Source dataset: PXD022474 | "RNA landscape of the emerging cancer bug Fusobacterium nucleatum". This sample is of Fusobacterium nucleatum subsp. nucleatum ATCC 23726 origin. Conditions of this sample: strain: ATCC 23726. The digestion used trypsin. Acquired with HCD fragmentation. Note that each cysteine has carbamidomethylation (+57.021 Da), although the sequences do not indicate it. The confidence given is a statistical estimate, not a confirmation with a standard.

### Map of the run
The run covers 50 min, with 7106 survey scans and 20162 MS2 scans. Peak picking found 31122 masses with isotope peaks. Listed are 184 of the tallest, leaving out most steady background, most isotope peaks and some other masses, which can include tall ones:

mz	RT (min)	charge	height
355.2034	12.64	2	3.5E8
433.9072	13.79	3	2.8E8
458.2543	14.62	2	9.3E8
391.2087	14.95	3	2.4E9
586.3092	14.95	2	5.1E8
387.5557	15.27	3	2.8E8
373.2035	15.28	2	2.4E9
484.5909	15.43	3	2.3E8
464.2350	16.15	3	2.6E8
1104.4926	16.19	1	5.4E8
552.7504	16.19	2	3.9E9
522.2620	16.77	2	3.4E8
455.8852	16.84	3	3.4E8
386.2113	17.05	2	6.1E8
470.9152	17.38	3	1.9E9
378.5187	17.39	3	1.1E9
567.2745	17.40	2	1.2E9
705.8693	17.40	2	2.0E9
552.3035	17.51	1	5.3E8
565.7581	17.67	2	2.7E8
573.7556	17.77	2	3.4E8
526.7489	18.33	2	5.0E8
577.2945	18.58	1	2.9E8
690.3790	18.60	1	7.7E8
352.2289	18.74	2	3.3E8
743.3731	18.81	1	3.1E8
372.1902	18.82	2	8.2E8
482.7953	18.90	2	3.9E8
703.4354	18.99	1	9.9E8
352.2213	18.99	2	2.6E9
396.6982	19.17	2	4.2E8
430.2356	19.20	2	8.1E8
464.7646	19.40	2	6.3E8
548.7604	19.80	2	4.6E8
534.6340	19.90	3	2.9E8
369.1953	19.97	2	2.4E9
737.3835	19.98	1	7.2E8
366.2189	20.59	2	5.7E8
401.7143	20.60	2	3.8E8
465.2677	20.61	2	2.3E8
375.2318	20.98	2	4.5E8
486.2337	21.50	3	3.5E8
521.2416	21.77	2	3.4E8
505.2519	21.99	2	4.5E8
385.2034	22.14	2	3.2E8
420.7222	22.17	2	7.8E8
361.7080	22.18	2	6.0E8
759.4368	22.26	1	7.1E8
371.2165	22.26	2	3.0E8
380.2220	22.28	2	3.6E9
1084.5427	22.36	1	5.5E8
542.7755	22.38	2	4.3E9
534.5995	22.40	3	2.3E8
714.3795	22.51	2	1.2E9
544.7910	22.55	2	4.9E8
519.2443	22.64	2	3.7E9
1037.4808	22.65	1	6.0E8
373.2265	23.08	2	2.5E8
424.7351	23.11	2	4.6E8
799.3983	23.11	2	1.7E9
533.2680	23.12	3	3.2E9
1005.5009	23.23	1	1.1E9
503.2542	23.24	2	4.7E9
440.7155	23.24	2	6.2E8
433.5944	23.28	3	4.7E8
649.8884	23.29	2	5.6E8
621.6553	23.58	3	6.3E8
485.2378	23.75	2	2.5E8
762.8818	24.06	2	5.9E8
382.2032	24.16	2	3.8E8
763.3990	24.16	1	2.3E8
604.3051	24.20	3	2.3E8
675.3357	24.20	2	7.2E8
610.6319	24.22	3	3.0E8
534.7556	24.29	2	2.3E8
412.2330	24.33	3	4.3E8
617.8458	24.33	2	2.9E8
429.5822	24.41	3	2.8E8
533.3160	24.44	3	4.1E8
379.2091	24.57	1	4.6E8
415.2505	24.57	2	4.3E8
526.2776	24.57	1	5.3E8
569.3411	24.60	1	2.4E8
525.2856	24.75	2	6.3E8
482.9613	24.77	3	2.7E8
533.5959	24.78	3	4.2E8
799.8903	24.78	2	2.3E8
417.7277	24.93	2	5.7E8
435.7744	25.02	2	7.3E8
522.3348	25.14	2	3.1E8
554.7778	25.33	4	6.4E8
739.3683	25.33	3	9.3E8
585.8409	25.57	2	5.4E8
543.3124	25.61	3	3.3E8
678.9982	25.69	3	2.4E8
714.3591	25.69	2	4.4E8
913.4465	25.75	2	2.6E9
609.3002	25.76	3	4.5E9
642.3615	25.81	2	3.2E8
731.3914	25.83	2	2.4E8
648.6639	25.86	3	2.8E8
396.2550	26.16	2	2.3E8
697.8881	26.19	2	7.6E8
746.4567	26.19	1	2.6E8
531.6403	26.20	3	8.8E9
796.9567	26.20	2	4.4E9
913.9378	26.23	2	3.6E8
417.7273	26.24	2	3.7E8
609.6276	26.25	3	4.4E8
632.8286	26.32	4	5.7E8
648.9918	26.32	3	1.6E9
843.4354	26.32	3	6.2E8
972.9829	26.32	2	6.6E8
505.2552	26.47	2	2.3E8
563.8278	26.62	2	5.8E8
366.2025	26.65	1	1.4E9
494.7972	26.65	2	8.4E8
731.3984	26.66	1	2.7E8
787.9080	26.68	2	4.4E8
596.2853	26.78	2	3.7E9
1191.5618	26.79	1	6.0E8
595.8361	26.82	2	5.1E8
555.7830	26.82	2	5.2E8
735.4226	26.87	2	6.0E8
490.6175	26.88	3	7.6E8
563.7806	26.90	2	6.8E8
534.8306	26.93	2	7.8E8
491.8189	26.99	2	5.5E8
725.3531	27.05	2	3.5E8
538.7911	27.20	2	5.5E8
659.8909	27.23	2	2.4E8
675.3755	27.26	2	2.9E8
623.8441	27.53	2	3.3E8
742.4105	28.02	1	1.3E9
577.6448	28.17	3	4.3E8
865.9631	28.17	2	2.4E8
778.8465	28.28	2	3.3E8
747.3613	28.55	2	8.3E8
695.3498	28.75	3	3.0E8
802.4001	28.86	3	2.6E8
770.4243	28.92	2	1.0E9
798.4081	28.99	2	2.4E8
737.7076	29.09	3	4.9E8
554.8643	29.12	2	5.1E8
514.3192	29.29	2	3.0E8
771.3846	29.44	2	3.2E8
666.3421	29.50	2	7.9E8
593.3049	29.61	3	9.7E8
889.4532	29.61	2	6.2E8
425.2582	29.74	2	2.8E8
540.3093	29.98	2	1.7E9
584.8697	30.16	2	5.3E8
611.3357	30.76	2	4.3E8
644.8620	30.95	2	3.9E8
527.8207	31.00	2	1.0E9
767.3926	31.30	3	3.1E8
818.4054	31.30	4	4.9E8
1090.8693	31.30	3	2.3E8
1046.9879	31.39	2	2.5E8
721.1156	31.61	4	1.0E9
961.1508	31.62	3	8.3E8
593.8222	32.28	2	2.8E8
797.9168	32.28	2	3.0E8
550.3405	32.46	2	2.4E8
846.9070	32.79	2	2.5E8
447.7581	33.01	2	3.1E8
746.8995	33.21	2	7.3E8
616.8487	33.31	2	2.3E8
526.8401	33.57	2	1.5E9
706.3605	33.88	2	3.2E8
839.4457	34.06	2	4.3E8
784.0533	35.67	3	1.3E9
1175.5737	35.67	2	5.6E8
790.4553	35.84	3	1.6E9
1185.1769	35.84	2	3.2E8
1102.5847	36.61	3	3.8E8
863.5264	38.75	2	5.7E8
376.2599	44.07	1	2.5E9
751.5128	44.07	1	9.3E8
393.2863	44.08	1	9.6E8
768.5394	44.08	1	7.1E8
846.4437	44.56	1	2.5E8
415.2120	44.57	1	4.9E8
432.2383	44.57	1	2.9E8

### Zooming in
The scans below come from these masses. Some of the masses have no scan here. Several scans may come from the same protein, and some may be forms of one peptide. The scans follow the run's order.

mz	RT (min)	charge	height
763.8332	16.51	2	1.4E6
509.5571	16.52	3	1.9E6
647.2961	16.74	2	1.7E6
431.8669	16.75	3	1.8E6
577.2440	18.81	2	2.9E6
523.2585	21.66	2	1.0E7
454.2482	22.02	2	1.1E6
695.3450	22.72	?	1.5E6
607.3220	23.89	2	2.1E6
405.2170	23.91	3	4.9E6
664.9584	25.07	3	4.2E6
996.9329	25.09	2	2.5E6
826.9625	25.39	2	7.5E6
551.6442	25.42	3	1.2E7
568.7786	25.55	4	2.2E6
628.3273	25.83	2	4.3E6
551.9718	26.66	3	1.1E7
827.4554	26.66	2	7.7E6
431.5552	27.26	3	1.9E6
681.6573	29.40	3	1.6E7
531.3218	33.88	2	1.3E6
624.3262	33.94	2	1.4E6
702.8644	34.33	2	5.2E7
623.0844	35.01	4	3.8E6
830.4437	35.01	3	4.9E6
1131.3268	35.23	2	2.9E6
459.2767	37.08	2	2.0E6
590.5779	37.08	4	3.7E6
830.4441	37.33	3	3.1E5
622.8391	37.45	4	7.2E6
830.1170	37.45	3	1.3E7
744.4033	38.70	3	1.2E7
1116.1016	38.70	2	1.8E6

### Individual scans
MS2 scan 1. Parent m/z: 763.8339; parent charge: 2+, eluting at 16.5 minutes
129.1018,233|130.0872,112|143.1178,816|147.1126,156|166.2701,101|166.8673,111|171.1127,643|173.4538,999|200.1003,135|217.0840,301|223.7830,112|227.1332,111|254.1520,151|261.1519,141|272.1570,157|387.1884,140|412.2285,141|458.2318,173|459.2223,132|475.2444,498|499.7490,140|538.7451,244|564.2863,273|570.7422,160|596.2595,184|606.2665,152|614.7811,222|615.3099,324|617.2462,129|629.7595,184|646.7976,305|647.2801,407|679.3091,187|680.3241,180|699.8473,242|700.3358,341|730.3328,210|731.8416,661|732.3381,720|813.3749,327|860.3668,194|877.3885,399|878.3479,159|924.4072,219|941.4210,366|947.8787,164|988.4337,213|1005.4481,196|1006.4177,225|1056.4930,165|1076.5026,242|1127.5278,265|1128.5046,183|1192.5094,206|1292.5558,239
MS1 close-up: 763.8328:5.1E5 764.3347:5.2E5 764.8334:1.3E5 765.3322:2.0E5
First choice: GLTDAQM[Oxidation]DDRM[Oxidation]NK
Conf.: high
Lower-ranked matches: nothing close
Peak identities: 129.1018 = y1-H2O, 130.0872 = y1-NH3, 143.1178 = a2, 147.1126 = y1, 171.1127 = b2, 254.1520 = b3-H2O, 261.1519 = y2, 272.1570 = b3, 387.1884 = b4, 458.2318 = b5, 538.7451 = y9-CH4SO²⁺, 564.2863 = y4, 570.7422 = y9²⁺, 679.3091 = y5, 1292.5558 = y11-CH4SO

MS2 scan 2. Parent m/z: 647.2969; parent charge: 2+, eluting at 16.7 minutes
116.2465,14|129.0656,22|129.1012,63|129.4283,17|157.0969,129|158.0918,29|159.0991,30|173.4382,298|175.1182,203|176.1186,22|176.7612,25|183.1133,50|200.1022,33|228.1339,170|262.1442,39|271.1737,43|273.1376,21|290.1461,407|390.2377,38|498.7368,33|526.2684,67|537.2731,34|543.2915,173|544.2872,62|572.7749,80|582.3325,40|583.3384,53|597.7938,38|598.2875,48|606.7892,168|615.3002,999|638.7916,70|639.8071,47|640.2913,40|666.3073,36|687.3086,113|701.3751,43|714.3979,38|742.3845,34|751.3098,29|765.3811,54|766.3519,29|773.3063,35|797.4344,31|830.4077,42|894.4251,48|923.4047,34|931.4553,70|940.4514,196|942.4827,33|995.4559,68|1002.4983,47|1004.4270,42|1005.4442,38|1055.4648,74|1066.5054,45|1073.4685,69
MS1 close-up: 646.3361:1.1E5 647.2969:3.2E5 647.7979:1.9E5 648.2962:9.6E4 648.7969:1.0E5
First choice: RGLTDAQM[Oxidation]DDR
Conf.: fairly high
Lower-ranked matches: nothing close
Peak identities: 158.0918 = y1-NH3, 175.1182 = y1, 290.1461 = y2, 526.2684 = b5-NH3, 543.2915 = b5, 615.3002 = precursor-CH4SO²⁺, 638.7916 = precursor-NH3²⁺, 687.3086 = y6-CH4SO, 742.3845 = b7, 751.3098 = y6, 940.4514 = b9-CH4SO, 1004.4270 = b9
Probably mixed in: VGAATEVEM[Oxidation]KDK (2+, m/z 647.32): 157.0969 = b2, 228.1339 = b3, 390.2377 = y3, 537.2731 = y4, 765.3811 = y6, 894.4251 = y7, 1066.5054 = y9

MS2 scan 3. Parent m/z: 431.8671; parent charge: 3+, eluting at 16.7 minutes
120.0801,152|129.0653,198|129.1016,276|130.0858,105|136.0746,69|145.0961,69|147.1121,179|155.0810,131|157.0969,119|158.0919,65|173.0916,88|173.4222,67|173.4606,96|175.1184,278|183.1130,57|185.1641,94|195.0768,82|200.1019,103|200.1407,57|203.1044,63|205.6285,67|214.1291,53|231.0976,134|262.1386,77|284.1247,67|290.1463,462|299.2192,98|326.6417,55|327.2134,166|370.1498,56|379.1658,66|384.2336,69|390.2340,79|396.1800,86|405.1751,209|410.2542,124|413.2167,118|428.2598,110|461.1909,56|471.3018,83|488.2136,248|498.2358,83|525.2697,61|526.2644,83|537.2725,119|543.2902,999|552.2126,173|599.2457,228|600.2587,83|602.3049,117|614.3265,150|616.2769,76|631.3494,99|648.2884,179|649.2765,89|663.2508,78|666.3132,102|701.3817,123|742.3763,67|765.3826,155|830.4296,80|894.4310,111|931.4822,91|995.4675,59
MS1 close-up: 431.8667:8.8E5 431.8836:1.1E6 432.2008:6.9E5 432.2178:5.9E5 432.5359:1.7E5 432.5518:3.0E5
The same neutral mass as scan 2, at another charge and at about the same time. The peaks in common include scan 2's b5, b7, y1 and y2.
First choice: RGLTDAQM[Oxidation]DDR
Conf.: high
Lower-ranked matches: nothing close
Peak identities: 158.0919 = y1-NH3, 175.1184 = y1, 205.6285 = b4-H2O²⁺, 214.1291 = b2, 290.1463 = y2, 299.2192 = a3, 327.2134 = b3, 405.1751 = y3, 410.2542 = b4-H2O, 428.2598 = b4, 488.2136 = y4-CH4SO, 525.2697 = b5-H2O, 526.2644 = b5-NH3, 543.2902 = b5, 552.2126 = y4, 614.3265 = b6, 663.2508 = y5-NH3, 742.3763 = b7
Probably mixed in: VGAATEVEM[Oxidation]KDK (3+, m/z 431.88): 147.1121 = y1, 157.0969 = b2, 262.1386 = y2, 390.2340 = y3, 537.2725 = y4, 666.3132 = y5, 765.3826 = y6, 995.4675 = y8

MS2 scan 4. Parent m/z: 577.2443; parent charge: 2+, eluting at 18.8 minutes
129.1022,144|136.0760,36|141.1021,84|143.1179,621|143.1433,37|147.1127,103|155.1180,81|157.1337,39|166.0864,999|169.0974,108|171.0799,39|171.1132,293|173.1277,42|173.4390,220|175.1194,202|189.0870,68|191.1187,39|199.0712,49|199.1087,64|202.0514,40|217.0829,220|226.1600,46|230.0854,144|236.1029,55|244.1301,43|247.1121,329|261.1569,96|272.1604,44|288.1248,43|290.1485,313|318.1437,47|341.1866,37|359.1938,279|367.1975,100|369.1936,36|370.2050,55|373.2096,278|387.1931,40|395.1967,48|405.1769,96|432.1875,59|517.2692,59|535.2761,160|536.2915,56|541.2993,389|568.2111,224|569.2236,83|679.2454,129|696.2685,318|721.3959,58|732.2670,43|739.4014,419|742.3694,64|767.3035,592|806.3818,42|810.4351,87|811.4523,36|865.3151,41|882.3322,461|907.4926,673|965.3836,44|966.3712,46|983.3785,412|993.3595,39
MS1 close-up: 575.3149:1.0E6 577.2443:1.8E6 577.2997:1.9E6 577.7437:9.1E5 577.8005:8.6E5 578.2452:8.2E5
Against scan 3, this peptide measures about 140.11 Da lighter. Recurring here: scan 3's y1, y2 and y3.
First choice: GLTDAQM[Dioxidation]DDR
Conf.: fairly high
Lower-ranked matches: nothing close
Peak identities: 143.1179 = a2, 171.1132 = b2, 175.1194 = y1, 272.1604 = b3, 290.1485 = y2, 359.1938 = a4, 387.1931 = b4, 405.1769 = y3, 568.2111 = y4, 679.2454 = y5-NH3, 696.2685 = y5, 767.3035 = y6, 865.3151 = y7-NH3, 882.3322 = y7, 965.3836 = y8-H2O, 966.3712 = y8-NH3, 983.3785 = y8

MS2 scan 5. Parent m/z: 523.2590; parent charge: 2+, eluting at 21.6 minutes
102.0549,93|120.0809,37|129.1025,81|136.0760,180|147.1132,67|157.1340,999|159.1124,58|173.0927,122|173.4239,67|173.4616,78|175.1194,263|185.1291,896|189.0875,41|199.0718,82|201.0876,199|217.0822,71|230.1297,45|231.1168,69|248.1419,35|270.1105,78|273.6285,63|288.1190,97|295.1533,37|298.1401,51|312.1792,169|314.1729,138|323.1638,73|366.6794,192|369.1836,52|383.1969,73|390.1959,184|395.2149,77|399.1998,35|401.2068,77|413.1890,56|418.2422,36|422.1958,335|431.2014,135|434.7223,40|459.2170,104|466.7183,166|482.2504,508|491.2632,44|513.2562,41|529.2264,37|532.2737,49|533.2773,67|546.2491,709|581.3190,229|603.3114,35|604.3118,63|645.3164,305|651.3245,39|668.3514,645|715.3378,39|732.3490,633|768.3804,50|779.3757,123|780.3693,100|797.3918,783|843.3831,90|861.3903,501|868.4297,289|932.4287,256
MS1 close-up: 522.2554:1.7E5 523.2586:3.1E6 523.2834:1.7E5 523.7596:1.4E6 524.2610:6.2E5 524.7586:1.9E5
First choice: LAESVSM[Oxidation]HR
Conf.: high
Lower-ranked matches: nothing close
Peak identities: 102.0549 = imm E, 157.1340 = a2, 173.0927 = internal AE-CO, 175.1194 = y1, 185.1291 = b2, 189.0875 = internal ES-CO, 199.0718 = internal ES-H2O, 201.0876 = internal AE, 217.0822 = internal ES, 270.1105 = internal AES-H2O, 273.6285 = y4²⁺, 288.1190 = internal AES, 295.1533 = y2-NH3, 312.1792 = y2, 314.1729 = b3, 323.1638 = y5²⁺, 366.6794 = y6²⁺, 383.1969 = b4-H2O, 395.2149 = y3-CH4SO, 399.1998 = y7-CH4SO²⁺, 401.2068 = b4, 422.1958 = y7-H2O²⁺, 431.2014 = y7²⁺, 434.7223 = y8-CH4SO²⁺, 459.2170 = y3, 466.7183 = y8²⁺, 482.2504 = y4-CH4SO, 491.2632 = precursor-CH4SO²⁺, 529.2264 = y4-NH3, 546.2491 = y4, 581.3190 = y5-CH4SO, 645.3164 = y5, 668.3514 = y6-CH4SO, 732.3490 = y6, 797.3918 = y7-CH4SO, 843.3831 = y7-H2O, 861.3903 = y7, 868.4297 = y8-CH4SO, 932.4287 = y8

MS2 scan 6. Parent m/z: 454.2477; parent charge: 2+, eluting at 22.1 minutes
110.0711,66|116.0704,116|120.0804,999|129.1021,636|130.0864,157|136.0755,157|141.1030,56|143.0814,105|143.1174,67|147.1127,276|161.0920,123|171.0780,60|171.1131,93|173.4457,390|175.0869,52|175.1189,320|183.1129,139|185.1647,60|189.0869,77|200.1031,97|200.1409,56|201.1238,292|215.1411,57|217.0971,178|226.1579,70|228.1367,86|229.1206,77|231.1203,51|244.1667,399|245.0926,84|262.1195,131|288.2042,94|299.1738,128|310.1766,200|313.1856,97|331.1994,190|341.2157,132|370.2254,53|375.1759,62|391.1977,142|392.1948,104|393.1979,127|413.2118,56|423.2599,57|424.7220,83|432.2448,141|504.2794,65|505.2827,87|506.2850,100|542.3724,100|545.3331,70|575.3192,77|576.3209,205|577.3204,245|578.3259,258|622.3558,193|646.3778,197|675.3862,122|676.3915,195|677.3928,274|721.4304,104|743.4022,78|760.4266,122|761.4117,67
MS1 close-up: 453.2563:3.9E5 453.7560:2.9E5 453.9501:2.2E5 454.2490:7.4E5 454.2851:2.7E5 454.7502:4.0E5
First choice: FNTLTSPK
Conf.: high
Lower-ranked matches: nothing close
Peak identities: 120.0804 = imm F, 129.1021 = y1-H2O, 130.0864 = y1-NH3, 147.1127 = y1, 226.1579 = y2-H2O, 244.1667 = y2, 245.0926 = b2-NH3, 262.1195 = b2, 313.1856 = y3-H2O, 331.1994 = y3, 432.2448 = y4, 545.3331 = y5, 646.3778 = y6, 743.4022 = y7-NH3, 760.4266 = y7

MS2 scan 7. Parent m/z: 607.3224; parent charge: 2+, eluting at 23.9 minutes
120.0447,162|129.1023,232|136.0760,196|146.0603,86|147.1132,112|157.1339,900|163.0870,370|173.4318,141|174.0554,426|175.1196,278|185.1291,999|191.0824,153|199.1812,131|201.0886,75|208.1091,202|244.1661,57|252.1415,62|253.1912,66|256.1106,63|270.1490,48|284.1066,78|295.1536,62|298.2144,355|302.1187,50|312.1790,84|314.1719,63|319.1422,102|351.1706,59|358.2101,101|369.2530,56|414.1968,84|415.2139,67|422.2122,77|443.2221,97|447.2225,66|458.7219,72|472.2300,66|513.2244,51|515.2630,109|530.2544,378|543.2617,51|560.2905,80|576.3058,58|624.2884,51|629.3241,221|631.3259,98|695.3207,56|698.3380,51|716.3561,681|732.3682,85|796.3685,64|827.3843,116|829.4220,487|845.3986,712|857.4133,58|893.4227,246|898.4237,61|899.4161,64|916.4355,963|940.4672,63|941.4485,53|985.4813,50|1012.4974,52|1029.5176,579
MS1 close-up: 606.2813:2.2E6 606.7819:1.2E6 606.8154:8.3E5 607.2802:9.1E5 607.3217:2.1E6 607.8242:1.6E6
Compared with scan 5, this peptide measures about 168.13 Da heavier. Shared peaks include that scan's y1 and y2. Shifted by that mass, divided by the ion's charge: scan 5's y7 to 1029.5176 (y9 here), y7²⁺ to 515.2630 (y9²⁺ here).
First choice: AILAESVSMHR
Conf.: high
Lower-ranked matches: nothing close
Peak identities: 157.1339 = a2, 175.1196 = y1, 185.1291 = b2, 201.0886 = internal AE, 295.1536 = y2-NH3, 298.2144 = b3, 312.1790 = y2, 314.1719 = internal LAE, 369.2530 = b4, 414.1968 = y7-H2O²⁺, 443.2221 = y3, 458.7219 = y8²⁺, 513.2244 = y4-NH3, 515.2630 = y9²⁺, 530.2544 = y4, 629.3241 = y5, 698.3380 = y6-H2O, 716.3561 = y6, 827.3843 = y7-H2O, 845.3986 = y7, 898.4237 = y8-H2O, 899.4161 = y8-NH3, 916.4355 = y8, 1012.4974 = y9-NH3, 1029.5176 = y9

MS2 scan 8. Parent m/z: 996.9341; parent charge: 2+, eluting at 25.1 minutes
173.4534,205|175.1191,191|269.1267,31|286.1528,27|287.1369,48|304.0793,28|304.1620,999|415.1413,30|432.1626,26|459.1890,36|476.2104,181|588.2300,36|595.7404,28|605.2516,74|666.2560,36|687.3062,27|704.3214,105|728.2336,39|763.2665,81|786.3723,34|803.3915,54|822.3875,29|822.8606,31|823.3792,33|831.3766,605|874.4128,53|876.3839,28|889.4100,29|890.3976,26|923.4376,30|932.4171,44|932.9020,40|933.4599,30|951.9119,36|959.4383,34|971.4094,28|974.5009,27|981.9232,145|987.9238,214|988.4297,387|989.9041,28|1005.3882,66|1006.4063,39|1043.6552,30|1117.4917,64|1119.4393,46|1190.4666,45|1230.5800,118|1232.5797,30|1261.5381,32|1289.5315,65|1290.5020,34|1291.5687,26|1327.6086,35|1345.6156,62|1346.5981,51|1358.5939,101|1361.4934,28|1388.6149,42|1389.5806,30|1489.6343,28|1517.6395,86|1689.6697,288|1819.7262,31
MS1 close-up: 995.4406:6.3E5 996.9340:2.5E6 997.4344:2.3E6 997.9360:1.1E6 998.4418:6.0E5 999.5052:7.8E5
First choice: [Acetyl]-SSDCRDLENAVVEGDER
Conf.: fairly high
Lower-ranked matches: nothing close
Peak identities: 175.1191 = y1, 286.1528 = y2-H2O, 287.1369 = y2-NH3, 304.1620 = y2, 432.1626 = internal DCR, 459.1890 = y4-NH3, 476.2104 = y4, 588.2300 = y5-NH3, 595.7404 = b10²⁺, 605.2516 = y5, 687.3062 = y6-NH3, 704.3214 = y6, 763.2665 = b6, 786.3723 = y7-NH3, 803.3915 = y7, 822.3875 = y14-H2O²⁺, 822.8606 = y14-NH3²⁺, 831.3766 = y14²⁺, 874.4128 = y8, 932.4171 = y16²⁺, 987.9238 = precursor-H2O²⁺, 988.4297 = precursor-NH3²⁺, 1005.3882 = b8, 1117.4917 = y10, 1119.4393 = b9, 1190.4666 = b10, 1230.5800 = y11, 1261.5381 = a11, 1289.5315 = b11, 1327.6086 = y12-H2O, 1345.6156 = y12, 1388.6149 = b12, 1517.6395 = b13, 1689.6697 = b15

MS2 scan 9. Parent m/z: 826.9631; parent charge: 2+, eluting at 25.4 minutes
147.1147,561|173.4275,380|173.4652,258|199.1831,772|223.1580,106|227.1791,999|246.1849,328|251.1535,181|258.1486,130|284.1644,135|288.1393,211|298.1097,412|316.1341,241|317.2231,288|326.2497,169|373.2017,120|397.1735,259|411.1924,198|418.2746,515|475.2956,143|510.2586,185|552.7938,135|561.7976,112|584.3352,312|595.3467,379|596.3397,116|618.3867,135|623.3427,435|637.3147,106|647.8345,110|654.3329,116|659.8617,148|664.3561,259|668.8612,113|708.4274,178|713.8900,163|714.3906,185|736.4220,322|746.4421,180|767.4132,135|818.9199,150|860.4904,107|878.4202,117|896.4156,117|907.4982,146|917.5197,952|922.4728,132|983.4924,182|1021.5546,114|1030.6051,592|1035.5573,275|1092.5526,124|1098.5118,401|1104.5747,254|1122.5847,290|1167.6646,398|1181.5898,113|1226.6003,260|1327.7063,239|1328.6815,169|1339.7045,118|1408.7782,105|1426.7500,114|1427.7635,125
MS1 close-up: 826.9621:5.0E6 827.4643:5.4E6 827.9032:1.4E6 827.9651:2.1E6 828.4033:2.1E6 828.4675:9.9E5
First choice: IIVCHLGNGASITAVK
Conf.: high
Lower-ranked matches: nothing close
Peak identities: 147.1147 = y1, 199.1831 = a2, 223.1580 = internal HL-CO, 227.1791 = b2, 246.1849 = y2, 251.1535 = internal HL, 317.2231 = y3, 326.2497 = b3, 397.1735 = internal VCH, 418.2746 = y4, 510.2586 = internal IVCH, 552.7938 = b11-H2O²⁺, 561.7976 = b11²⁺, 584.3352 = y12²⁺, 595.3467 = a5, 618.3867 = y6, 623.3427 = b5, 659.8617 = b13-H2O²⁺, 664.3561 = y13²⁺, 668.8612 = b13²⁺, 713.8900 = y14²⁺, 714.3906 = y14²⁺ M+1, 736.4220 = b6, 746.4421 = y8, 860.4904 = y9, 907.4982 = b8, 917.5197 = y10, 1030.6051 = y11, 1035.5573 = b10, 1104.5747 = b11-H2O, 1122.5847 = b11, 1167.6646 = y12, 1327.7063 = y13, 1408.7782 = y14-H2O, 1426.7500 = y14, 1427.7635 = y14 M+1

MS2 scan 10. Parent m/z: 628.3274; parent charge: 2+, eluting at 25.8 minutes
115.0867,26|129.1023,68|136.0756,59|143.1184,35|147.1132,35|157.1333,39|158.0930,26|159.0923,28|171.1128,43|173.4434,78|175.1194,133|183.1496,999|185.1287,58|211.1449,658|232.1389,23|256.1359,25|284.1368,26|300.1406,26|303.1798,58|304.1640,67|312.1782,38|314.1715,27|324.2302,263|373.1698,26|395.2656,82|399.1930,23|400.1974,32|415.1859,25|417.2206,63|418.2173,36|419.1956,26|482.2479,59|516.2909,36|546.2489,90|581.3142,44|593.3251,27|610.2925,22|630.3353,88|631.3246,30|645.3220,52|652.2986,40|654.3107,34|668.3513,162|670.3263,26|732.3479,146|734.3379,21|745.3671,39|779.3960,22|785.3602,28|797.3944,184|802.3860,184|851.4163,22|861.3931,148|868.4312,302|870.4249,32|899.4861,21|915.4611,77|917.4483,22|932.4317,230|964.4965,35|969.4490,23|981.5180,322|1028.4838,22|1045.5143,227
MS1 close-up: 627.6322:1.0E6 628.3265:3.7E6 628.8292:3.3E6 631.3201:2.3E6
Against scan 5, the neutral mass is about 210.14 Da heavier. Recurring here: scan 5's y1, y2, y4, y5, y6, y7 and y8. Shifted by that mass: that scan's b2 to 395.2656 (b4 here).
First choice: [Delta:H(2)C(2)]-AILAESVSM[Oxidation]HR
Conf.: fairly high
Lower-ranked matches: nothing close
Peak identities: 157.1333 = internal LA-CO, 158.0930 = y1-NH3, 175.1194 = y1, 183.1496 = a2, 185.1287 = internal LA, 211.1449 = b2, 312.1782 = y2, 314.1715 = internal LAE, 324.2302 = b3, 395.2656 = b4, 482.2479 = y4-CH4SO, 546.2489 = y4, 581.3142 = y5-CH4SO, 593.3251 = b6-H2O, 645.3220 = y5, 668.3513 = y6-CH4SO, 732.3479 = y6, 797.3944 = y7-CH4SO, 861.3931 = y7, 868.4312 = y8-CH4SO, 932.4317 = y8, 981.5180 = y9-CH4SO, 1028.4838 = y9-NH3, 1045.5143 = y9

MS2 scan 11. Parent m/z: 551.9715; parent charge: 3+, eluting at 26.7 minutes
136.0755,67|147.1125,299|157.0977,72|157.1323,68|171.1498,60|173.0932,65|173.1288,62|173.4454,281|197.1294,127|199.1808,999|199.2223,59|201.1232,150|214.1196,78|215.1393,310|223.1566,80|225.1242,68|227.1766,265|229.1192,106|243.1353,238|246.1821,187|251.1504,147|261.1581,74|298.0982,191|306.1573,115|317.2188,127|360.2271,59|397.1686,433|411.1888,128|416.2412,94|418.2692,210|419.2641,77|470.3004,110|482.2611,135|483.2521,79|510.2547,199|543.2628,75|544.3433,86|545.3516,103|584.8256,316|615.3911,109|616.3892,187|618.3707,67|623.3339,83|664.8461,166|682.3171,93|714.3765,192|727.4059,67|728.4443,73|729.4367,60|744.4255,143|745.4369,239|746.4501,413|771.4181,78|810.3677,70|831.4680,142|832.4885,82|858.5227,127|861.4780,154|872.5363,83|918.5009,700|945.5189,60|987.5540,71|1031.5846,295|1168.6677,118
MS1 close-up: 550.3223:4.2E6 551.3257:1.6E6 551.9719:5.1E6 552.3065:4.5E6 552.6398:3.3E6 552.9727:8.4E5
Relative to scan 9, this peptide measures about 0.98 Da heavier. Shared peaks include that scan's b2, b5, y1, y2, y3, y4 and y8. Moved by the same mass, divided by the ion's charge: that scan's y9 to 861.4780, y10 to 918.5009, y11 to 1031.5846, y12²⁺ to 584.8256, y13²⁺ to 664.8461.
First choice: IIVCHLGN[Deamidated]GASITAVK
Conf.: high
Lower-ranked matches: nothing close
Peak identities: 147.1125 = y1, 173.0932 = internal TA, 197.1294 = internal IT-H2O, 199.1808 = a2, 201.1232 = y4-NH3²⁺, 215.1393 = internal IT, 223.1566 = internal HL-CO, 227.1766 = b2, 246.1821 = y2, 251.1504 = internal HL, 298.0982 = internal CH, 317.2188 = y3, 397.1686 = internal VCH, 418.2692 = y4, 483.2521 = b9²⁺, 510.2547 = b10-NH3²⁺, 584.8256 = y12²⁺, 623.3339 = b5, 664.8461 = y13²⁺, 714.3765 = y14²⁺, 728.4443 = y8-H2O, 746.4501 = y8, 861.4780 = y9, 918.5009 = y10, 1031.5846 = y11

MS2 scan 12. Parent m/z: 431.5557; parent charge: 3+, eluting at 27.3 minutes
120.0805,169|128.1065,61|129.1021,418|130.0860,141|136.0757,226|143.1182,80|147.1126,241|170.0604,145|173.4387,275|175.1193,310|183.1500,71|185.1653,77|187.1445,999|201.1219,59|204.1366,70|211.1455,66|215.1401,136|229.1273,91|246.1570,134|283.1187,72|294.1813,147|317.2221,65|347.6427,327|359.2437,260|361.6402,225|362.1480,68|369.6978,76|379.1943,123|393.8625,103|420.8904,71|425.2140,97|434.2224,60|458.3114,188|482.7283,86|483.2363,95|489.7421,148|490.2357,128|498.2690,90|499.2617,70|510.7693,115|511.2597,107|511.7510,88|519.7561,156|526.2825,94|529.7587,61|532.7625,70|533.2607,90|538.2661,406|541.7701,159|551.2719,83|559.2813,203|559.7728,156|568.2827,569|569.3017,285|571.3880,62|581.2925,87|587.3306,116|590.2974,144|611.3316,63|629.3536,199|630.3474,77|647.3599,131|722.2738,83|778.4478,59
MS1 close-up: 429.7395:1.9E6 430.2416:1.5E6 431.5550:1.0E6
First choice: IPTNEELVIAR with a calcium ion in place of two protons (+37.947 Da); the site is not settled
Conf.: fairly high
Lower-ranked matches: nothing close
Peak identities: 175.1193 = y1, 183.1500 = a2, 211.1455 = b2, 229.1273 = y2-NH3, 246.1570 = y2, 294.1813 = b3-H2O, 359.2437 = y3, 369.6978 = y6²⁺, 393.8625 = y10³⁺, 425.2140 = y7-H2O²⁺, 434.2224 = y7²⁺, 458.3114 = y4, 482.7283 = y8-NH3²⁺, 532.7625 = y9-H2O²⁺, 533.2607 = y9-NH3²⁺, 541.7701 = y9²⁺, 571.3880 = y5, 581.2925 = y10-H2O²⁺, 590.2974 = y10²⁺, 722.2738 = b6

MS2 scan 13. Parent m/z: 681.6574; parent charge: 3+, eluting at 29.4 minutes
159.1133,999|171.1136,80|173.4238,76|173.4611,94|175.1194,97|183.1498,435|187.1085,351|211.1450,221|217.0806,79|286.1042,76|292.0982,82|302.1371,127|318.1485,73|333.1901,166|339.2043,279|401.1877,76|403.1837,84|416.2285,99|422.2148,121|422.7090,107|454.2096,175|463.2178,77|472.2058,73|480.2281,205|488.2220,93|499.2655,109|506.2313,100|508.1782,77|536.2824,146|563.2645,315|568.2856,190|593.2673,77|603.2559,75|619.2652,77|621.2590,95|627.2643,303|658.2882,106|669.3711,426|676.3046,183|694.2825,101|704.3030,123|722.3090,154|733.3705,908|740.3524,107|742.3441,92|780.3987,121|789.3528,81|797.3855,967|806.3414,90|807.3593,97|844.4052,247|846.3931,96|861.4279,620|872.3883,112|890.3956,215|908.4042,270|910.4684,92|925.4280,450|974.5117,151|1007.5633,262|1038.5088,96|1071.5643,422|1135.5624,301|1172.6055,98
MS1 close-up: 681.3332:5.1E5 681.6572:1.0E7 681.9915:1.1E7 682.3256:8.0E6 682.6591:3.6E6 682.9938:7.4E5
First choice: SVDTSM[Oxidation]GLTPLQGLMM[Dioxidation]GTR
Conf.: low
Lower-ranked matches: SVDTSM[Oxidation]GLTPLQGLM[Dioxidation]MGTR, low
Localization is not certain.
Peak identities, taking the likeliest candidate: 159.1133 = a2, 175.1194 = y1, 187.1085 = b2, 292.0982 = internal SM[Oxidation]G, 302.1371 = b3, 318.1485 = internal M[Oxidation]GL, 333.1901 = y3, 339.2043 = internal PLQ, 403.1837 = b4, 454.2096 = y8-H2O²⁺, 463.2178 = y8²⁺, 472.2058 = b5-H2O, 568.2856 = y10²⁺, 627.2643 = y5, 694.2825 = b7, 740.3524 = y6, 789.3528 = b8-H2O, 807.3593 = b8, 844.4052 = b9-CH4SO, 890.3956 = b9-H2O, 908.4042 = b9, 925.4280 = y8, 1038.5088 = y9, 1135.5624 = y10

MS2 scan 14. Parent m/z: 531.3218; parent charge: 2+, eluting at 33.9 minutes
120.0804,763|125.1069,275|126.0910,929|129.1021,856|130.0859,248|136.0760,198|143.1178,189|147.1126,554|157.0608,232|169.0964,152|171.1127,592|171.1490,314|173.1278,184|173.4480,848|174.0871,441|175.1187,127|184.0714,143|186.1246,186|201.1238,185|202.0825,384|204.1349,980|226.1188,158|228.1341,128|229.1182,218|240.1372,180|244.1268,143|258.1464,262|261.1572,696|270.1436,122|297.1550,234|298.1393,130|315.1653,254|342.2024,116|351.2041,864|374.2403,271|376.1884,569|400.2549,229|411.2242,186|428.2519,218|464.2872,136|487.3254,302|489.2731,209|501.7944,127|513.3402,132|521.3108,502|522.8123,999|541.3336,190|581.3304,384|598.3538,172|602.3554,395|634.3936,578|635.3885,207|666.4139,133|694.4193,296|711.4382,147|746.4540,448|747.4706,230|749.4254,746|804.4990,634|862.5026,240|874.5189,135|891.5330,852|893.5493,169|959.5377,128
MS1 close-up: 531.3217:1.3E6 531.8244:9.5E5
First choice: [Acetyl]-KSGILGLFGK
Conf.: fairly high
Lower-ranked matches: nothing close
Peak identities: 120.0804 = imm F, 129.1021 = y1-H2O, 130.0859 = y1-NH3, 143.1178 = a1, 147.1126 = y1, 171.1127 = b1, 186.1246 = y2-H2O, 204.1349 = y2, 240.1372 = b2-H2O, 258.1464 = b2, 261.1572 = y5²⁺, 297.1550 = b3-H2O, 298.1393 = b3-NH3, 315.1653 = b3, 351.2041 = y3, 374.2403 = y7²⁺, 400.2549 = a4, 411.2242 = b4-NH3, 428.2519 = b4, 464.2872 = y4, 513.3402 = a5, 521.3108 = y5, 522.8123 = precursor-NH3²⁺, 541.3336 = b5, 581.3304 = b6-NH3, 598.3538 = b6, 634.3936 = y6, 694.4193 = b7-NH3, 711.4382 = b7, 747.4706 = y7, 804.4990 = y8, 874.5189 = y9-NH3, 891.5330 = y9

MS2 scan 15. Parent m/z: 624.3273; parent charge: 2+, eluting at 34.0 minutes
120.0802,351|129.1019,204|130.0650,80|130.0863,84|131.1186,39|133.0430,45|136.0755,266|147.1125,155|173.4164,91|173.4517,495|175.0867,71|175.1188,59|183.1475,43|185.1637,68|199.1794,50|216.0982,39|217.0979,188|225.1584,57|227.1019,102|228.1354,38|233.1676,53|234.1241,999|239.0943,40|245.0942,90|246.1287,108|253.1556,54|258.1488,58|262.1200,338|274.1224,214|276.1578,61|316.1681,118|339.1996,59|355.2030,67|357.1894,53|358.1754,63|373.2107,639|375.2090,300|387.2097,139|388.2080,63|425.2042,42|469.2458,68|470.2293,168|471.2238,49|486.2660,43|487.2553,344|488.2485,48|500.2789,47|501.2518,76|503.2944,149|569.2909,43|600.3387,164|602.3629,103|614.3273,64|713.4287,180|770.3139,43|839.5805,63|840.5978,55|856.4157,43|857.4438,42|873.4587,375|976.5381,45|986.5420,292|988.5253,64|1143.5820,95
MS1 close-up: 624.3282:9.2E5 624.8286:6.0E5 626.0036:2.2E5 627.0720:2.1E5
First choice: NFLCLLNPEK
Conf.: high
Lower-ranked matches: nothing close
Peak identities: 120.0802 = imm F, 129.1019 = y1-H2O, 130.0863 = y1-NH3, 133.0430 = imm C(cam), 147.1125 = y1, 228.1354 = internal LN, 234.1241 = a2, 245.0942 = b2-NH3, 246.1287 = internal LC-CO, 258.1488 = y2-H2O, 262.1200 = b2, 274.1224 = internal LC, 276.1578 = y2, 355.2030 = y3-H2O, 357.1894 = b3-H2O, 358.1754 = b3-NH3, 373.2107 = y3, 375.2090 = b3, 387.2097 = internal LCL, 469.2458 = y4-H2O, 470.2293 = y4-NH3, 487.2553 = y4, 501.2518 = internal CLLN, 600.3387 = y5, 713.4287 = y6, 857.4438 = b7-H2O, 873.4587 = y7, 986.5420 = y8

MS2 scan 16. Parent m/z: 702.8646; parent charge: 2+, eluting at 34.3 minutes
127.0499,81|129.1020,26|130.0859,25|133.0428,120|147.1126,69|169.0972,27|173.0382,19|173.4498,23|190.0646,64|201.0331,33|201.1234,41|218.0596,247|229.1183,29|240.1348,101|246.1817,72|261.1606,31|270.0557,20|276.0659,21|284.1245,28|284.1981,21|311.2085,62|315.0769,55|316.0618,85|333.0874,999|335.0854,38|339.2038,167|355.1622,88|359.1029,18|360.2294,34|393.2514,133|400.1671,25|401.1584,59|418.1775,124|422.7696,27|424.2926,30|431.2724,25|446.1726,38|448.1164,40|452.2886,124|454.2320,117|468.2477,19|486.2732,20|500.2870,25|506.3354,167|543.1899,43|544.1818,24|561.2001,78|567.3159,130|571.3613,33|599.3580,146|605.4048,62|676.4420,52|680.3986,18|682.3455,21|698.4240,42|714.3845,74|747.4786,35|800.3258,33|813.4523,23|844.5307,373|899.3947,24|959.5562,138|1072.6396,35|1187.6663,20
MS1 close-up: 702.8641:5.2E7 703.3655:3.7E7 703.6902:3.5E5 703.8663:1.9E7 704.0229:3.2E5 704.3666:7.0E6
First choice: CGDIDPAAVLFVK
Conf.: high
Lower-ranked matches: nothing close
Peak identities: 129.1020 = y1-H2O, 130.0859 = y1-NH3, 133.0428 = a1, 147.1126 = y1, 169.0972 = internal PA, 190.0646 = a2, 201.1234 = internal DI-CO, 218.0596 = b2, 229.1183 = internal DI, 240.1348 = internal PAA, 246.1817 = y2, 261.1606 = internal LF, 284.1245 = internal DPA, 284.1981 = internal AVL, 315.0769 = b3-H2O, 333.0874 = b3, 339.2038 = internal PAAV, 355.1622 = internal DPAA, 360.2294 = internal VLF, 393.2514 = y3, 418.1775 = a4, 422.7696 = y8²⁺, 446.1726 = b4, 452.2886 = internal PAAVL, 506.3354 = y4, 543.1899 = b5-H2O, 561.2001 = b5, 599.3580 = internal PAAVLF, 605.4048 = y5, 676.4420 = y6, 747.4786 = y7, 800.3258 = b8, 844.5307 = y8, 899.3947 = b9, 959.5562 = y9, 1072.6396 = y10, 1187.6663 = y11

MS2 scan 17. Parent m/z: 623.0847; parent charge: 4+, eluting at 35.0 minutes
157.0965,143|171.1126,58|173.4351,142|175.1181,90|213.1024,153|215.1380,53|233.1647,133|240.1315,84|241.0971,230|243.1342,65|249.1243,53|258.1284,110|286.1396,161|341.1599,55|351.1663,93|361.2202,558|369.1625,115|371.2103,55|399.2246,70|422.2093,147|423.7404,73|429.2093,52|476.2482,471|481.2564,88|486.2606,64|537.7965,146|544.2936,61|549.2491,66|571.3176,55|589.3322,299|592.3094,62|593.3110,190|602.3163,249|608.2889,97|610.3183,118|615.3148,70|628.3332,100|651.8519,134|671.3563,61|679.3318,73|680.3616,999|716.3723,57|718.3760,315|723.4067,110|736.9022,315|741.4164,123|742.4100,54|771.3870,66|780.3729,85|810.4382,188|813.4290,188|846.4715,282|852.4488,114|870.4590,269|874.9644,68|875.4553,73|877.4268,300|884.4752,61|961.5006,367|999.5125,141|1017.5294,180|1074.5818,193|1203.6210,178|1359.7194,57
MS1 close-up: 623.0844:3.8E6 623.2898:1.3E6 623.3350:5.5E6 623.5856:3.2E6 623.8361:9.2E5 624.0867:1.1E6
First choice: EKALEGLEFLGVELDKEIN[Deamidated]SVR
Conf.: high
Lower-ranked matches: nothing close
Peak identities: 157.0965 = internal GV, 171.1126 = internal GL, 175.1181 = y1, 215.1380 = internal LE-CO, 243.1342 = internal LE, 286.1396 = internal GVE, 361.2202 = y3, 371.2103 = b7²⁺, 399.2246 = internal LGVE, 423.7404 = y7²⁺, 476.2482 = y4, 481.2564 = y8²⁺, 486.2606 = internal ELDK, 537.7965 = y9²⁺, 589.3322 = y5, 593.3110 = y10-H2O²⁺, 602.3163 = y10²⁺, 610.3183 = b6-H2O, 628.3332 = b6, 651.8519 = y11²⁺, 671.3563 = y12-H2O²⁺, 680.3616 = y12²⁺, 718.3760 = y6, 723.4067 = b7-H2O, 736.9022 = y13²⁺, 741.4164 = b7, 810.4382 = y14²⁺, 813.4290 = b15-H2O²⁺, 846.4715 = y7, 852.4488 = b8-H2O, 870.4590 = b8, 874.9644 = y15²⁺, 961.5006 = y8, 999.5125 = b9-H2O, 1017.5294 = b9, 1074.5818 = y9, 1203.6210 = y10, 1359.7194 = y12

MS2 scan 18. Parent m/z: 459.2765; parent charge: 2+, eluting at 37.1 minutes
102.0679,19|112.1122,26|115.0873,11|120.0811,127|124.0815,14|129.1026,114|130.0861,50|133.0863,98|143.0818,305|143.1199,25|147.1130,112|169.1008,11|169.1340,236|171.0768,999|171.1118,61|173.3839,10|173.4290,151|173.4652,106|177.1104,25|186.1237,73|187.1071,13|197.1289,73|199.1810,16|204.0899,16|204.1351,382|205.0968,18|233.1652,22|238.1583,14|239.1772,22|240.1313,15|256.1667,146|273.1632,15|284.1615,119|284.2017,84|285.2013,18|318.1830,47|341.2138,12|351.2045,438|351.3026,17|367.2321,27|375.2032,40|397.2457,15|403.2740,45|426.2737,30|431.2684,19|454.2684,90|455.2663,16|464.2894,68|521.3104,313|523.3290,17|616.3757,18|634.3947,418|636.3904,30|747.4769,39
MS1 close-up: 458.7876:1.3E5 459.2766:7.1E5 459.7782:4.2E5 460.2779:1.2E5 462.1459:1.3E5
Relative to scan 14, the neutral mass is about 144.09 Da lighter. Recurring here: that scan's y1, y2, y3, y4, y5, y6 and y7. Moved by the same mass: scan 14's b3 to 171.0768 (b2 here), b4 to 284.1615 (b3 here), b5 to 397.2457 (b4 here), b6 to 454.2684 (b5 here).
First choice: [Delta:H(2)C(2)]-SGILGLFGK
Conf.: fairly high
Lower-ranked matches: nothing close
Peak identities: 120.0811 = imm F, 129.1026 = y1-H2O, 130.0861 = y1-NH3, 143.0818 = a2, 143.1199 = internal GI-CO, 147.1130 = y1, 171.0768 = b2, 171.1118 = internal GI, 186.1237 = y2-H2O, 187.1071 = y2-NH3, 204.1351 = y2, 205.0968 = internal FG, 256.1667 = a3, 284.1615 = b3, 318.1830 = internal GLF, 351.2045 = y3, 375.2032 = internal GLFG, 397.2457 = b4, 426.2737 = a5, 431.2684 = internal LGLF, 454.2684 = b5, 464.2894 = y4, 521.3104 = y5, 634.3947 = y6, 747.4769 = y7

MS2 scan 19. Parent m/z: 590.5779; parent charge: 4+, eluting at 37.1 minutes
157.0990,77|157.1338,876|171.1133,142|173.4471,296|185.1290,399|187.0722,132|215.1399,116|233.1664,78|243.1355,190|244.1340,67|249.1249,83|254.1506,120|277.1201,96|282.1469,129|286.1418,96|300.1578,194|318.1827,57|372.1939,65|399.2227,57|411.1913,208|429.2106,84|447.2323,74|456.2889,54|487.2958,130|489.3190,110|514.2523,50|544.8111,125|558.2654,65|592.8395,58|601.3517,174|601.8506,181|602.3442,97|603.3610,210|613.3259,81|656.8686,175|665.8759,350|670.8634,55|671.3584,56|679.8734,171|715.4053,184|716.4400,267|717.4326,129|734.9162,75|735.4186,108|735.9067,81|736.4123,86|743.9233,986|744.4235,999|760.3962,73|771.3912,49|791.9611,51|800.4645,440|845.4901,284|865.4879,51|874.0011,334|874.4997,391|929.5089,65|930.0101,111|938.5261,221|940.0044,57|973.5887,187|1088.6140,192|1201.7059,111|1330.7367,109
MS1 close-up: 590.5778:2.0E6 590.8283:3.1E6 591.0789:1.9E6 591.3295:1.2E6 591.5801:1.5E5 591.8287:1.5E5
First choice: ALEGLEFLGVELDKEINSVRK
Conf.: high
Lower-ranked matches: nothing close
Peak identities: 157.0990 = internal GV, 157.1338 = a2, 171.1133 = internal GL, 185.1290 = b2, 187.0722 = internal EG, 215.1399 = internal LE-CO, 243.1355 = internal LE, 249.1249 = internal EF-CO, 277.1201 = internal EF, 282.1469 = internal LEG-H2O, 286.1418 = internal GVE, 300.1578 = internal LEG, 318.1827 = internal FLG, 487.2958 = y8²⁺, 489.3190 = y4, 544.8111 = y9²⁺, 592.8395 = y10-NH3²⁺, 601.3517 = y10²⁺, 601.8506 = y10²⁺ M+1, 603.3610 = y5, 613.3259 = b6, 656.8686 = y11-H2O²⁺, 665.8759 = y11²⁺, 715.4053 = y12²⁺, 716.4400 = y6, 734.9162 = y13-H2O²⁺, 735.4186 = y13-NH3²⁺, 743.9233 = y13²⁺, 744.4235 = y13²⁺ M+1, 760.3962 = b7, 791.9611 = y14-NH3²⁺, 800.4645 = y14²⁺, 845.4901 = y7, 865.4879 = y15-NH3²⁺, 874.0011 = y15²⁺, 874.4997 = y15²⁺ M+1, 929.5089 = y16-H2O²⁺, 930.0101 = y16-NH3²⁺, 938.5261 = y16²⁺, 973.5887 = y8, 1088.6140 = y9, 1201.7059 = y10, 1330.7367 = y11

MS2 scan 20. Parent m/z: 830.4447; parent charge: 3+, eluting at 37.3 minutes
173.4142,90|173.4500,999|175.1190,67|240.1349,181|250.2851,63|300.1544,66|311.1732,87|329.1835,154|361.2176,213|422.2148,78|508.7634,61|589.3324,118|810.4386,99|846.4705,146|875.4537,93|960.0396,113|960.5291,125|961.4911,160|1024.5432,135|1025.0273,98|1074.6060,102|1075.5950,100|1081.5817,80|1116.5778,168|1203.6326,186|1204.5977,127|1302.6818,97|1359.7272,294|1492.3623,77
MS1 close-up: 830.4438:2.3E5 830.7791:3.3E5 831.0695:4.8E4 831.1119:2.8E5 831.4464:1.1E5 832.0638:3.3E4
Same neutral mass as scan 17, in a different charge state, but 2 min later. The peaks in common include that scan's y1, y3, y5, y7, y8, y10, y12 and y14²⁺.
First choice: EKALEGLEFLGVELDKEIN[Deamidated]SVR
Conf.: high
Lower-ranked matches: nothing close
Peak identities: 175.1190 = y1, 240.1349 = b2-H2O, 300.1544 = internal LEG, 311.1732 = b3-H2O, 329.1835 = b3, 361.2176 = y3, 589.3324 = y5, 810.4386 = y14²⁺, 846.4705 = y7, 961.4911 = y8, 1024.5432 = y18²⁺, 1116.5778 = y20²⁺, 1203.6326 = y10, 1302.6818 = y11, 1359.7272 = y12

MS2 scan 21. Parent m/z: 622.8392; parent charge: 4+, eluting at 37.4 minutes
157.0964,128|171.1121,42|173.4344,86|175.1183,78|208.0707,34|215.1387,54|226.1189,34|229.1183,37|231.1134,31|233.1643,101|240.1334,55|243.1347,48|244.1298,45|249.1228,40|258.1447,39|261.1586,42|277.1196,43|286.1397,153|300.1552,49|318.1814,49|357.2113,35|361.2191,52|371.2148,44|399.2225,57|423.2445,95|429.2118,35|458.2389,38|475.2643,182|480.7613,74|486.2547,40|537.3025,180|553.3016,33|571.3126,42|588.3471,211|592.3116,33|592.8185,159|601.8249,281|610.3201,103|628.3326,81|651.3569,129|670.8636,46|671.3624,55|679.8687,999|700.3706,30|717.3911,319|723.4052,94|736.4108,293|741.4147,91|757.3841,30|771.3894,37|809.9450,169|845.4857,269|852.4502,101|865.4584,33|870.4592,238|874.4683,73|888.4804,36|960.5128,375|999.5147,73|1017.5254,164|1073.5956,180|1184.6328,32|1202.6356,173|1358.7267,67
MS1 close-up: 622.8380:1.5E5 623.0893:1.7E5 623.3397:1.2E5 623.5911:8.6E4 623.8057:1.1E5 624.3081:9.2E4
Compared with scan 17, this peptide measures about 0.98 Da lighter. Shared peaks include that scan's b6, b7, b7²⁺, b8, b9, y1 and y3. Shifted by that mass, divided by the ion's charge: that scan's y4 to 475.2643, y5 to 588.3471, y6 to 717.3911, y7 to 845.4857, y7²⁺ to 423.2445.
First choice: EKALEGLEFLGVELDKEINSVR
Conf.: high
Lower-ranked matches: nothing close
Peak identities: 157.0964 = internal GV, 171.1121 = internal GL, 175.1183 = y1, 215.1387 = internal LE-CO, 229.1183 = internal VE, 233.1643 = internal FL-CO, 240.1334 = b2-H2O, 243.1347 = internal LE, 244.1298 = internal DK, 249.1228 = internal EF-CO, 258.1447 = b2, 261.1586 = internal FL, 277.1196 = internal EF, 286.1397 = internal GVE, 300.1552 = internal LEG, 318.1814 = internal FLG, 357.2113 = internal LDK, 361.2191 = y3, 371.2148 = b7²⁺, 399.2225 = internal LGVE, 423.2445 = y7²⁺, 458.2389 = y4-NH3, 475.2643 = y4, 480.7613 = y8²⁺, 486.2547 = internal ELDK, 537.3025 = y9²⁺, 553.3016 = b5-H2O, 571.3126 = b5, 588.3471 = y5, 592.8185 = y10-H2O²⁺, 601.8249 = y10²⁺, 610.3201 = b6-H2O, 628.3326 = b6, 651.3569 = y11²⁺, 670.8636 = y12-H2O²⁺, 671.3624 = y12-NH3²⁺, 679.8687 = y12²⁺, 700.3706 = y6-NH3, 717.3911 = y6, 723.4052 = b7-H2O, 736.4108 = y13²⁺, 741.4147 = b7, 809.9450 = y14²⁺, 845.4857 = y7, 852.4502 = b8-H2O, 865.4584 = y15-H2O²⁺, 870.4592 = b8, 874.4683 = y15²⁺, 960.5128 = y8, 999.5147 = b9-H2O, 1017.5254 = b9, 1073.5956 = y9, 1184.6328 = y10-H2O, 1202.6356 = y10, 1358.7267 = y12

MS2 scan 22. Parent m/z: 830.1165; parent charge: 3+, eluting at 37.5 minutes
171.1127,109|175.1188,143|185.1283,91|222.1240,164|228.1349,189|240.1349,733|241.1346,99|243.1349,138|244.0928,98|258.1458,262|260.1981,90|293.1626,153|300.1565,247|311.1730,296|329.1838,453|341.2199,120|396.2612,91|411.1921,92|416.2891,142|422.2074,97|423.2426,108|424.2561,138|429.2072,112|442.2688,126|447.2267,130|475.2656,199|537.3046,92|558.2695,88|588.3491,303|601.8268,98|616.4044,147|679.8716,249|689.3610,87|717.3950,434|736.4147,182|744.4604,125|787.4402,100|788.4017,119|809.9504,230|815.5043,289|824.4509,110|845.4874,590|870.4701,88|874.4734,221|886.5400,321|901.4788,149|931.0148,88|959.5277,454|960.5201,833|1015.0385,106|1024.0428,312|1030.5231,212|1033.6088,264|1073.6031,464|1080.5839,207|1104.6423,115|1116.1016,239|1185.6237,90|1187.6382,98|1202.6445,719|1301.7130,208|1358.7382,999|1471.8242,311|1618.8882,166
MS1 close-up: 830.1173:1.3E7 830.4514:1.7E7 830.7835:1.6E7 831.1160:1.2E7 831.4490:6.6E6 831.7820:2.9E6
Same neutral mass as scan 21, at another charge and at about the same time. Shared peaks include scan 21's y9²⁺, y10, y10²⁺, y12, y12²⁺, y13²⁺, y14²⁺ and y15²⁺.
First choice: EKALEGLEFLGVELDKEINSVR
Conf.: high
Lower-ranked matches: nothing close
Peak identities: 171.1127 = internal GL, 175.1188 = y1, 185.1283 = internal AL, 228.1349 = internal IN, 240.1349 = b2-H2O, 243.1349 = internal LE, 258.1458 = b2, 300.1565 = internal LEG, 311.1730 = b3-H2O, 329.1838 = b3, 423.2426 = y7²⁺, 424.2561 = b4-H2O, 442.2688 = b4, 447.2267 = internal GLEF, 475.2656 = y4, 537.3046 = y9²⁺, 588.3491 = y5, 601.8268 = y10²⁺, 679.8716 = y12²⁺, 717.3950 = y6, 736.4147 = y13²⁺, 809.9504 = y14²⁺, 824.4509 = precursor-NH3³⁺, 845.4874 = y7, 870.4701 = b8, 874.4734 = y15²⁺, 931.0148 = y16²⁺, 959.5277 = y17²⁺, 960.5201 = y8, 1015.0385 = y18-H2O²⁺, 1024.0428 = y18²⁺, 1073.6031 = y9, 1080.5839 = y19²⁺, 1116.1016 = y20²⁺, 1185.6237 = y10-NH3, 1187.6382 = b11, 1202.6445 = y10, 1301.7130 = y11, 1358.7382 = y12, 1471.8242 = y13, 1618.8882 = y14

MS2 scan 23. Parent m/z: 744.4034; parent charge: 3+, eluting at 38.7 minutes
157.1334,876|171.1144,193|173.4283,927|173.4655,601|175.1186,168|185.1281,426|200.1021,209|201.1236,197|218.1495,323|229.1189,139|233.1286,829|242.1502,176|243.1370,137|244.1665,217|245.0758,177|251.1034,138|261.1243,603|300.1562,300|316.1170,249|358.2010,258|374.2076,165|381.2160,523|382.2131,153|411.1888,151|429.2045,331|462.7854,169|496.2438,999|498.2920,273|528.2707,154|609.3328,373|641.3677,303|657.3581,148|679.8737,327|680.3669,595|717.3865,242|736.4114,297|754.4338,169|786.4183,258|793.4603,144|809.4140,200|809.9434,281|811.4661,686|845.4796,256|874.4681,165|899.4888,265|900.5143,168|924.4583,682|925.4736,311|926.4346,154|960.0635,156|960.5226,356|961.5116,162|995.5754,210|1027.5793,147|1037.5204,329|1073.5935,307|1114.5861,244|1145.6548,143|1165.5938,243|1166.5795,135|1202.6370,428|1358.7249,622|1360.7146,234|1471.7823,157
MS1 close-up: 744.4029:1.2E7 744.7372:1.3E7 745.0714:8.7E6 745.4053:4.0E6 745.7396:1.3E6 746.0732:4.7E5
Relative to scan 19, the neutral mass is about 128.09 Da lighter. Recurring here: scan 19's b2. Moved by the same mass: scan 19's y7 to 717.3865 (y6 here), y8 to 845.4796 (y7 here), y9 to 960.5226 (y8 here), y10 to 1073.5935 (y9 here), y11 to 1202.6370 (y10 here).
First choice: ALEGLEFLGVELDKEINSVR
Conf.: high
Lower-ranked matches: nothing close
Peak identities: 157.1334 = a2, 175.1186 = y1, 185.1281 = b2, 300.1562 = internal LEG, 679.8737 = y12²⁺, 717.3865 = y6, 736.4114 = y13²⁺, 809.9434 = y14²⁺, 845.4796 = y7, 874.4681 = y15²⁺, 960.5226 = y8, 1073.5935 = y9, 1202.6370 = y10, 1358.7249 = y12

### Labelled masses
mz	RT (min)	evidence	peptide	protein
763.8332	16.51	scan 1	GLTDAQM[Oxidation]DDRM[Oxidation]NK	ackA
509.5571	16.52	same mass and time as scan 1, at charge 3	GLTDAQM[Oxidation]DDRM[Oxidation]NK	ackA
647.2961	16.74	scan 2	RGLTDAQM[Oxidation]DDR	ackA
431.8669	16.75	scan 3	RGLTDAQM[Oxidation]DDR	ackA
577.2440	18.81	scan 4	GLTDAQM[Dioxidation]DDR	ackA
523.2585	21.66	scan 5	LAESVSM[Oxidation]HR	ackA
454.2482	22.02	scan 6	FNTLTSPK	Putative cysteine--tRNA ligase (D5RBW3)
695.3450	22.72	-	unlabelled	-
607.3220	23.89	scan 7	AILAESVSMHR	ackA
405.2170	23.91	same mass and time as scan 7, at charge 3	AILAESVSMHR	ackA
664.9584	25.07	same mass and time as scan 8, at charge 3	[Acetyl]-SSDCRDLENAVVEGDER	ackA
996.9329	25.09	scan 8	[Acetyl]-SSDCRDLENAVVEGDER	ackA
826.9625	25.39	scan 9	IIVCHLGNGASITAVK	ackA
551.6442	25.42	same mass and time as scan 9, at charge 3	IIVCHLGNGASITAVK	ackA
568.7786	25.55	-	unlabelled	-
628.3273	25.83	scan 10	[Delta:H(2)C(2)]-AILAESVSM[Oxidation]HR	ackA
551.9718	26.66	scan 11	IIVCHLGN[Deamidated]GASITAVK	ackA
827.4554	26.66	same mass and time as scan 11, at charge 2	IIVCHLGN[Deamidated]GASITAVK	ackA
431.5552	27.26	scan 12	IPTNEELVIAR with a calcium ion in place of two protons (+37.947 Da) (unlocalised)	ackA
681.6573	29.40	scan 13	SVDTSM[Oxidation]GLTPLQGLMM[Dioxidation]GTR (site uncertain)	ackA
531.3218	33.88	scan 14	[Acetyl]-KSGILGLFGK	ackA
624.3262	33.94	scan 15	NFLCLLNPEK	Putative cysteine--tRNA ligase (D5RBW3)
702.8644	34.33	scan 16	CGDIDPAAVLFVK	ackA
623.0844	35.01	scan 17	EKALEGLEFLGVELDKEIN[Deamidated]SVR	ackA
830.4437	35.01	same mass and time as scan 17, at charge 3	EKALEGLEFLGVELDKEIN[Deamidated]SVR	ackA
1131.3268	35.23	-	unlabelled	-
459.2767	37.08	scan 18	[Delta:H(2)C(2)]-SGILGLFGK	ackA
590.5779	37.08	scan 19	ALEGLEFLGVELDKEINSVRK	ackA
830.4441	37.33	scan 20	EKALEGLEFLGVELDKEIN[Deamidated]SVR	ackA
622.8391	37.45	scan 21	EKALEGLEFLGVELDKEINSVR	ackA
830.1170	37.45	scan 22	EKALEGLEFLGVELDKEINSVR	ackA
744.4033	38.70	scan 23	ALEGLEFLGVELDKEINSVR	ackA
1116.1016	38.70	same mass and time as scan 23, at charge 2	ALEGLEFLGVELDKEINSVR	ackA

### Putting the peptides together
- Scans 1, 2, 3, 4, 5, 7, 8, 9, 10, 11, 12, 13, 14, 16, 17, 18, 19, 20, 21, 22 and 23: 15 peptides of Acetate kinase (ackA, Q8RED7). These scans cover residues 204-219, 223-254, 257-308, 341-363 and 381-391 of its 398 residues.
- Scans 6 and 15: 2 peptides of Putative cysteine--tRNA ligase (HMPREF0397_0698, D5RBW3). These scans cover residues 83-90 and 166-175 of its 317 residues.